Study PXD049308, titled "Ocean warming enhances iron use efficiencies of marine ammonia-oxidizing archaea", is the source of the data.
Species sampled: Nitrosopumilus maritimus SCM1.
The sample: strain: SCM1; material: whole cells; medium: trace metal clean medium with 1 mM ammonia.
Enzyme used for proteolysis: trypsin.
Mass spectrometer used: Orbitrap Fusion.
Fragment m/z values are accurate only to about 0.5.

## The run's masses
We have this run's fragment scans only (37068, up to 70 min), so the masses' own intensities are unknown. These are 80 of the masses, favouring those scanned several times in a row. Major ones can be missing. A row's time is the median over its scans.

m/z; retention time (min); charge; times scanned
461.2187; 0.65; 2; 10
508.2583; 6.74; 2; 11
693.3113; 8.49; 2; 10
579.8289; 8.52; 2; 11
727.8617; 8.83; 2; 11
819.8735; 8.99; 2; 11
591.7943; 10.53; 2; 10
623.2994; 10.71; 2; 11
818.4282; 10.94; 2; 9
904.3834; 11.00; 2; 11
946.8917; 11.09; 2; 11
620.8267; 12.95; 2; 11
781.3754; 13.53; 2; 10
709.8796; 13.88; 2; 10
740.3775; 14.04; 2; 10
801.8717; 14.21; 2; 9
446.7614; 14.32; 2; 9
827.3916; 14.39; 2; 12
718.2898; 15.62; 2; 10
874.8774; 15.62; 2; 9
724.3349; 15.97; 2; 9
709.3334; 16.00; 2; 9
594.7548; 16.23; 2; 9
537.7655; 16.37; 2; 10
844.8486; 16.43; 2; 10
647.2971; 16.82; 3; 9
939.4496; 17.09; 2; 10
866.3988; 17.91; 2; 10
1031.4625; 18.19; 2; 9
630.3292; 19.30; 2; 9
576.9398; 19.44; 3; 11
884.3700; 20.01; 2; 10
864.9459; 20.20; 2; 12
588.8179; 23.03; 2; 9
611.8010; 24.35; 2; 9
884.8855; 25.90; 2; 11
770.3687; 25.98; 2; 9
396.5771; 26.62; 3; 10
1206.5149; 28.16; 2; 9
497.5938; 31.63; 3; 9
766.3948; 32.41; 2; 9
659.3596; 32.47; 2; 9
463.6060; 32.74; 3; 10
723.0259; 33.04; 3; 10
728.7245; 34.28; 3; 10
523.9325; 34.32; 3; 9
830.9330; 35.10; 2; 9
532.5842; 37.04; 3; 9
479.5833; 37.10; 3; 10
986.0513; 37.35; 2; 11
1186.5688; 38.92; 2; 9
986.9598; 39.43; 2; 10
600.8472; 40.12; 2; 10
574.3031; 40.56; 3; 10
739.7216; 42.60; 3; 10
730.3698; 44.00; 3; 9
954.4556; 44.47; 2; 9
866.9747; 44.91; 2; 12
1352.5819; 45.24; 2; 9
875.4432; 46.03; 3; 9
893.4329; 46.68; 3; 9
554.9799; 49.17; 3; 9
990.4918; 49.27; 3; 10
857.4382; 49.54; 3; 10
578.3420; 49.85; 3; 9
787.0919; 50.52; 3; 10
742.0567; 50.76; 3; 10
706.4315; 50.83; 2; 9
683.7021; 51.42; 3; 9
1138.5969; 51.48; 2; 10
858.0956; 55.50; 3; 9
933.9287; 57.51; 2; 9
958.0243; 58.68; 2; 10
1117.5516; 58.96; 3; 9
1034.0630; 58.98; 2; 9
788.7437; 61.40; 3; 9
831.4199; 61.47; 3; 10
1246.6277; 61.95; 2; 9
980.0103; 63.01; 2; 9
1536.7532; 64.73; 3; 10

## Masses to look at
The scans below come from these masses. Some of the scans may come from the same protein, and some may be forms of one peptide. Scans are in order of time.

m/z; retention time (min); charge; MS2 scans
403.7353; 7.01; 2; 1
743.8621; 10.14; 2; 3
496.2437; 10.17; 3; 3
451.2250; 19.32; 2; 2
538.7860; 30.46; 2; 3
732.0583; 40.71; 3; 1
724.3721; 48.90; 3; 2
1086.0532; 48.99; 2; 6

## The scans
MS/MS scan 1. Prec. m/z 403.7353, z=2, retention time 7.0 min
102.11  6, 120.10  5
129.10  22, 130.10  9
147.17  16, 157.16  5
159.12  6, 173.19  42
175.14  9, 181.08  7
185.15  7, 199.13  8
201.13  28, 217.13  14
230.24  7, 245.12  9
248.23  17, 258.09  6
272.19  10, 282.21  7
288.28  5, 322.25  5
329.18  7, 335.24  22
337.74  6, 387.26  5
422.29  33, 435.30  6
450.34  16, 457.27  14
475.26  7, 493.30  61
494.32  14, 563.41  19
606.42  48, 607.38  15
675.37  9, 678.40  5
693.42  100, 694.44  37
Fragment ions: y1-H2O at 129.10, y1 at 147.17, a2 at 173.19, b2 at 201.13, y2-H2O at 230.24, y2 at 248.23, y3 at 335.24, y4 at 422.29, y5-H2O at 475.26, y5 at 493.30, y5 isotope at 494.32, y6 at 606.42, y6 isotope at 607.38, y7-H2O at 675.37, y7 at 693.42, y7 isotope at 694.44
Call: ISIASSTK
P(correct): 0.99
Lower-ranked matches: none
Source protein: FeS assembly protein SufD (Nmar_0496, A9A1A6)

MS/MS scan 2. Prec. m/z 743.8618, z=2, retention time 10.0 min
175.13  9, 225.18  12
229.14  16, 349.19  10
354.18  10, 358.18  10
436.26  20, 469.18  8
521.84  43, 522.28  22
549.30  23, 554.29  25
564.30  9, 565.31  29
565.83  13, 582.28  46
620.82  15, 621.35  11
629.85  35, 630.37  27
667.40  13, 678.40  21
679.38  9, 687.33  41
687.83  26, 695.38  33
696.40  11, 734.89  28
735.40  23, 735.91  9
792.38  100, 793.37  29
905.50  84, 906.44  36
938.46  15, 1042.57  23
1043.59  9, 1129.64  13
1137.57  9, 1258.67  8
Fragment ions: y1 at 175.13, b2 at 229.14, y3 at 349.19, b3 at 358.18, y4 at 436.26, y9(2+) at 521.84, y5 at 549.30, a5 at 554.29, b5-H2O at 564.30, y10(2+) at 565.31, b5 at 582.28, y11-H2O(2+) at 620.82, y11(2+) at 629.85, a6 at 667.40, y6 at 678.40, y6 isotope at 679.38, y12(2+) at 687.33, b6 at 695.38, b6 isotope at 696.40, parent-H2O(2+) at 734.89, y7 at 792.38, y7 isotope at 793.37, y8 at 905.50, y8 isotope at 906.44, b8 at 938.46, y9 at 1042.57, y9 isotope at 1043.59, y10 at 1129.64, y11 at 1258.67
Call: IDESHINEISSSR
P(correct): 0.99
Lower-ranked matches: none
Source protein: FeS assembly protein SufD (Nmar_0496, A9A1A6)

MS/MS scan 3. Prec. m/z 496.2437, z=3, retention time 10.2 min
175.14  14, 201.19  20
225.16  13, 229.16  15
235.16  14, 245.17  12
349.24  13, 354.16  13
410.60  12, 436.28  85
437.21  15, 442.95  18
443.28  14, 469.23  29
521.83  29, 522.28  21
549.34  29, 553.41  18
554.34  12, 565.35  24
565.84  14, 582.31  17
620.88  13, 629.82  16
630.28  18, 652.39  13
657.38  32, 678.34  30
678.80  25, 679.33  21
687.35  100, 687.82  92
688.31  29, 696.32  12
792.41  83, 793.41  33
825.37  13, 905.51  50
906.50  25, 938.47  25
The same neutral mass as scan 2, at another charge and at about the same time. The peaks in common include that scan's y5, y6, y7, y8, y9(2+), y10(2+), y11(2+) and y12(2+).
Fragment ions: y1 at 175.14, a2 at 201.19, b2 at 229.16, y2-NH3 at 245.17, y3 at 349.24, y4 at 436.28, y4 isotope at 437.21, y9(2+) at 521.83, y5 at 549.34, y10(2+) at 565.35, b5 at 582.31, y11-H2O(2+) at 620.88, y11(2+) at 630.28, y6 at 678.34, y12(2+) at 687.35, y7 at 792.41, y7 isotope at 793.41, y8 at 905.51, y8 isotope at 906.50, b8 at 938.47
Call: IDESHINEISSSR
P(correct): 0.99
Lower-ranked matches: none
Source protein: FeS assembly protein SufD (Nmar_0496, A9A1A6)

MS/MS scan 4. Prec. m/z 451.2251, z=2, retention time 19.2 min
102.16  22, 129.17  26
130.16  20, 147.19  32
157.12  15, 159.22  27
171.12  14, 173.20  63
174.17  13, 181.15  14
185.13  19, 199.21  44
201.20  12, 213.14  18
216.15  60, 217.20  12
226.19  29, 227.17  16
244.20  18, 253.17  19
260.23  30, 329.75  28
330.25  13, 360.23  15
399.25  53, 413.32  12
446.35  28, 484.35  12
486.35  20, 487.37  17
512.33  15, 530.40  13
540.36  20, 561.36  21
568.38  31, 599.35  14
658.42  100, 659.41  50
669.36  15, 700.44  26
Fragment ions: y1-H2O at 129.17, y1 at 147.19, Imm-W at 159.22, a2 at 216.15, b2-H2O at 226.19, b2 at 244.20, y2 at 260.23, y5(2+) at 329.75, y3 at 446.35, y4 at 561.36, y5 at 658.42, y5 isotope at 659.41
Call: NEPDWLK
P(correct): 0.99
Lower-ranked matches: none
Source protein: FeS assembly protein SufD (Nmar_0496, A9A1A6)

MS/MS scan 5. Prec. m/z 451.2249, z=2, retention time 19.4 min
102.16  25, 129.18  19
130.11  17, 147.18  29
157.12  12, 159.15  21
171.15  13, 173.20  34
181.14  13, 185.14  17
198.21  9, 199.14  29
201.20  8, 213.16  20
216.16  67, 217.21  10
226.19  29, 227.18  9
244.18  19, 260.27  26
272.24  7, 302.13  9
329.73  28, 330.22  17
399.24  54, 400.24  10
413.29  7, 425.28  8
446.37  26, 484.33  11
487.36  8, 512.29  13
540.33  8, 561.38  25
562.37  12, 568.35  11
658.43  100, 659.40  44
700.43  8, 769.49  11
Same precursor as scan 4 and at about the same time. The peaks in common include that scan's b2, y1, y2, y3, y4, y5 and y5(2+).
Fragment ions: y1-H2O at 129.18, y1 at 147.18, Imm-W at 159.15, a2 at 216.16, b2-H2O at 226.19, b2 at 244.18, y2 at 260.27, y4-H2O(2+) at 272.24, y5(2+) at 329.73, y3 at 446.37, y4 at 561.38, y4 isotope at 562.37, y5 at 658.43, y5 isotope at 659.40, y6-H2O at 769.49
Call: NEPDWLK
P(correct): 0.99
Lower-ranked matches: none
Source protein: FeS assembly protein SufD (Nmar_0496, A9A1A6)

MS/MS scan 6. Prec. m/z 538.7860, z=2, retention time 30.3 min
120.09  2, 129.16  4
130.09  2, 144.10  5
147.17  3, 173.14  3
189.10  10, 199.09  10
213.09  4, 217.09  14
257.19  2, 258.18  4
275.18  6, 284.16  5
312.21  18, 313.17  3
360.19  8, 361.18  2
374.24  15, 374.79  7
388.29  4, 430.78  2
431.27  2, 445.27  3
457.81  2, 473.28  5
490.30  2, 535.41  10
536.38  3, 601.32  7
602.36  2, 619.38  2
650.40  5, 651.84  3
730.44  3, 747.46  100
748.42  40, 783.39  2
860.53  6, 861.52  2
Fragment ions: Imm-F at 120.09, y1-H2O at 129.16, y1 at 147.17, a2 at 189.10, b2-H2O at 199.09, b2 at 217.09, y2-H2O at 257.19, y2-NH3 at 258.18, y2 at 275.18, b3-H2O at 312.21, y6(2+) at 374.24, y3 at 388.29, y7(2+) at 430.78, y4 at 535.41, y4 isotope at 536.38, y5 at 650.40, y6-NH3 at 730.44, y6 at 747.46, y6 isotope at 748.42, y7 at 860.53, y7 isotope at 861.52
Call: DTIPDFLQK
P(correct): 0.99
Lower-ranked matches: none
Source protein: FeS assembly protein SufD (Nmar_0496, A9A1A6)

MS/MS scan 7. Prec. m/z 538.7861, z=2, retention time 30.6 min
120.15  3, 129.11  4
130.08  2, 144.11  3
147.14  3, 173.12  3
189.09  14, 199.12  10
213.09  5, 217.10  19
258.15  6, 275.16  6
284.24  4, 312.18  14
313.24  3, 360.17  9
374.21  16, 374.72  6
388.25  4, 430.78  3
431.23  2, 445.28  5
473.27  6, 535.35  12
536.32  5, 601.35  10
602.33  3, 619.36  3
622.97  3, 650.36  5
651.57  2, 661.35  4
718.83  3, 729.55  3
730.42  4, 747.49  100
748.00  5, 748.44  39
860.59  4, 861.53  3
Same precursor as scan 6 and at about the same time. Recurring here: scan 6's y2, y3, y4, y5, y6, y6(2+), y7 and y7(2+).
Fragment ions: Imm-F at 120.15, y1-H2O at 129.11, y1 at 147.14, a2 at 189.09, b2-H2O at 199.12, b2 at 217.10, y2-NH3 at 258.15, y2 at 275.16, b3-H2O at 312.18, y6(2+) at 374.21, y3 at 388.25, y7(2+) at 430.78, y4 at 535.35, y4 isotope at 536.32, y5 at 650.36, a6 at 661.35, y6-NH3 at 730.42, y6 at 747.49, y7 at 860.59, y7 isotope at 861.53
Call: DTIPDFLQK
P(correct): 0.99
Lower-ranked matches: none
Source protein: FeS assembly protein SufD (Nmar_0496, A9A1A6)

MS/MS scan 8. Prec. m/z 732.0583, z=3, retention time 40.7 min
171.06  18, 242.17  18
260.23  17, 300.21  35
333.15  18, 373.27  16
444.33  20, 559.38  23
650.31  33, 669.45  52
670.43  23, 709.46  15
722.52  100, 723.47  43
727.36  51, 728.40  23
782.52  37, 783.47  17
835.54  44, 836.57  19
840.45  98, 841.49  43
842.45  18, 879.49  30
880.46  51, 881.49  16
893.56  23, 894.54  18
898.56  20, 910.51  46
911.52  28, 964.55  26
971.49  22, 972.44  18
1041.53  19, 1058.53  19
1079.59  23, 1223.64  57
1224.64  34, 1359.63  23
Fragment ions: b2 at 171.06, b3 at 300.21, y6 at 669.45, y6 isotope at 670.43, y7 at 782.52, y7 isotope at 783.47, b8-H2O at 880.46, y8-NH3 at 893.56, b8 at 898.56, y8 at 910.51, y8 isotope at 911.52, b9-NH3 or y18(2+) at 1041.53, b9 at 1058.53
Call: LGELENEIC[+57.0215]IIQIGTNIHK
P(correct): 0.90
Lower-ranked matches: none
Source protein: FeS assembly protein SufD (Nmar_0496, A9A1A6)

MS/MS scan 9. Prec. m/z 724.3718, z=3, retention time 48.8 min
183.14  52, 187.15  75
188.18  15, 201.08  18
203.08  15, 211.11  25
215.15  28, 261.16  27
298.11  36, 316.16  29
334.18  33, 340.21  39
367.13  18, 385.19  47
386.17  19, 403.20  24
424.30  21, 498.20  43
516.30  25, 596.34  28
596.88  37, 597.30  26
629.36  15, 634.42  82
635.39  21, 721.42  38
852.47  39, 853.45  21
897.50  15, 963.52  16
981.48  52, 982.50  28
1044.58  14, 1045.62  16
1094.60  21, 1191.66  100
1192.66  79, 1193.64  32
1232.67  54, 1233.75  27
Fragment ions: b2 at 203.08, y2 at 261.16, b3-H2O at 298.11, b3 at 316.16, b6(2+) at 340.21, b4-H2O at 385.19, b4 at 403.20, y3 at 424.30, b5 at 516.30, y5 at 634.42, y5 isotope at 635.39, y6 at 721.42, y7 at 852.47, y7 isotope at 853.45, y8-H2O at 963.52, y8 at 981.48, y8 isotope at 982.50, y9 at 1094.60, y10 at 1191.66, y10 isotope at 1192.66
Call: DSLSIYSTLPIEMSPLYNK
P(correct): 0.99
Lower-ranked matches: none
Source protein: FeS assembly protein SufD (Nmar_0496, A9A1A6)

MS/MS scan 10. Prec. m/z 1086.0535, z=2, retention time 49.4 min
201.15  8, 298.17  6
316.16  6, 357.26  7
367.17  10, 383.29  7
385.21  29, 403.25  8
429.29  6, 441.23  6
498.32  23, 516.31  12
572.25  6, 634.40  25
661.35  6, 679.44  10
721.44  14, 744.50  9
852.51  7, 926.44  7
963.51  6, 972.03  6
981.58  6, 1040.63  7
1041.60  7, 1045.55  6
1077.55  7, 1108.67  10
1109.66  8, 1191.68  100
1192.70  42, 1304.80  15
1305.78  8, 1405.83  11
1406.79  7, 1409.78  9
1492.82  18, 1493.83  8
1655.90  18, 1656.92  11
The same neutral mass as scan 9, in a different charge state. Shared peaks include scan 9's b3, b4, b5, y5, y6, y7, y8 and y10.
Fragment ions: b3-H2O at 298.17, b3 at 316.16, b4-H2O at 385.21, b4 at 403.25, b5-H2O at 498.32, b5 at 516.31, y5 at 634.40, b6-H2O at 661.35, b6 at 679.44, y6 at 721.44, y7 at 852.51, y8 at 981.58, y10 at 1191.68, y10 isotope at 1192.70, y11 at 1304.80, y11 isotope at 1305.78, y12 at 1405.83, y12 isotope at 1406.79, y13 at 1492.82, y13 isotope at 1493.83, y14 at 1655.90, y14 isotope at 1656.92
Call: DSLSIYSTLPIEMSPLYNK
P(correct): 0.99
Lower-ranked matches: none
Source protein: FeS assembly protein SufD (Nmar_0496, A9A1A6)

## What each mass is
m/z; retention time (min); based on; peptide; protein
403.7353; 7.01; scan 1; ISIASSTK; FeS assembly protein SufD (A9A1A6)
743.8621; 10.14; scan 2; IDESHINEISSSR; FeS assembly protein SufD (A9A1A6)
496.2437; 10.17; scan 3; IDESHINEISSSR; FeS assembly protein SufD (A9A1A6)
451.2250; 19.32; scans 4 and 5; NEPDWLK; FeS assembly protein SufD (A9A1A6)
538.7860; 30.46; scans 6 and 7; DTIPDFLQK; FeS assembly protein SufD (A9A1A6)
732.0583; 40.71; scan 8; LGELENEIC[+57.0215]IIQIGTNIHK; FeS assembly protein SufD (A9A1A6)
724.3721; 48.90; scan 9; DSLSIYSTLPIEMSPLYNK; FeS assembly protein SufD (A9A1A6)
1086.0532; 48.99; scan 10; DSLSIYSTLPIEMSPLYNK; FeS assembly protein SufD (A9A1A6)

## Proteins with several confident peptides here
- Scans 1, 2, 3, 4, 5, 6, 7, 8, 9 and 10: 6 peptides of FeS assembly protein SufD (Nmar_0496, A9A1A6). These scans cover residues 9-28, 33-51, 63-79 and 81-99 of its 466 residues.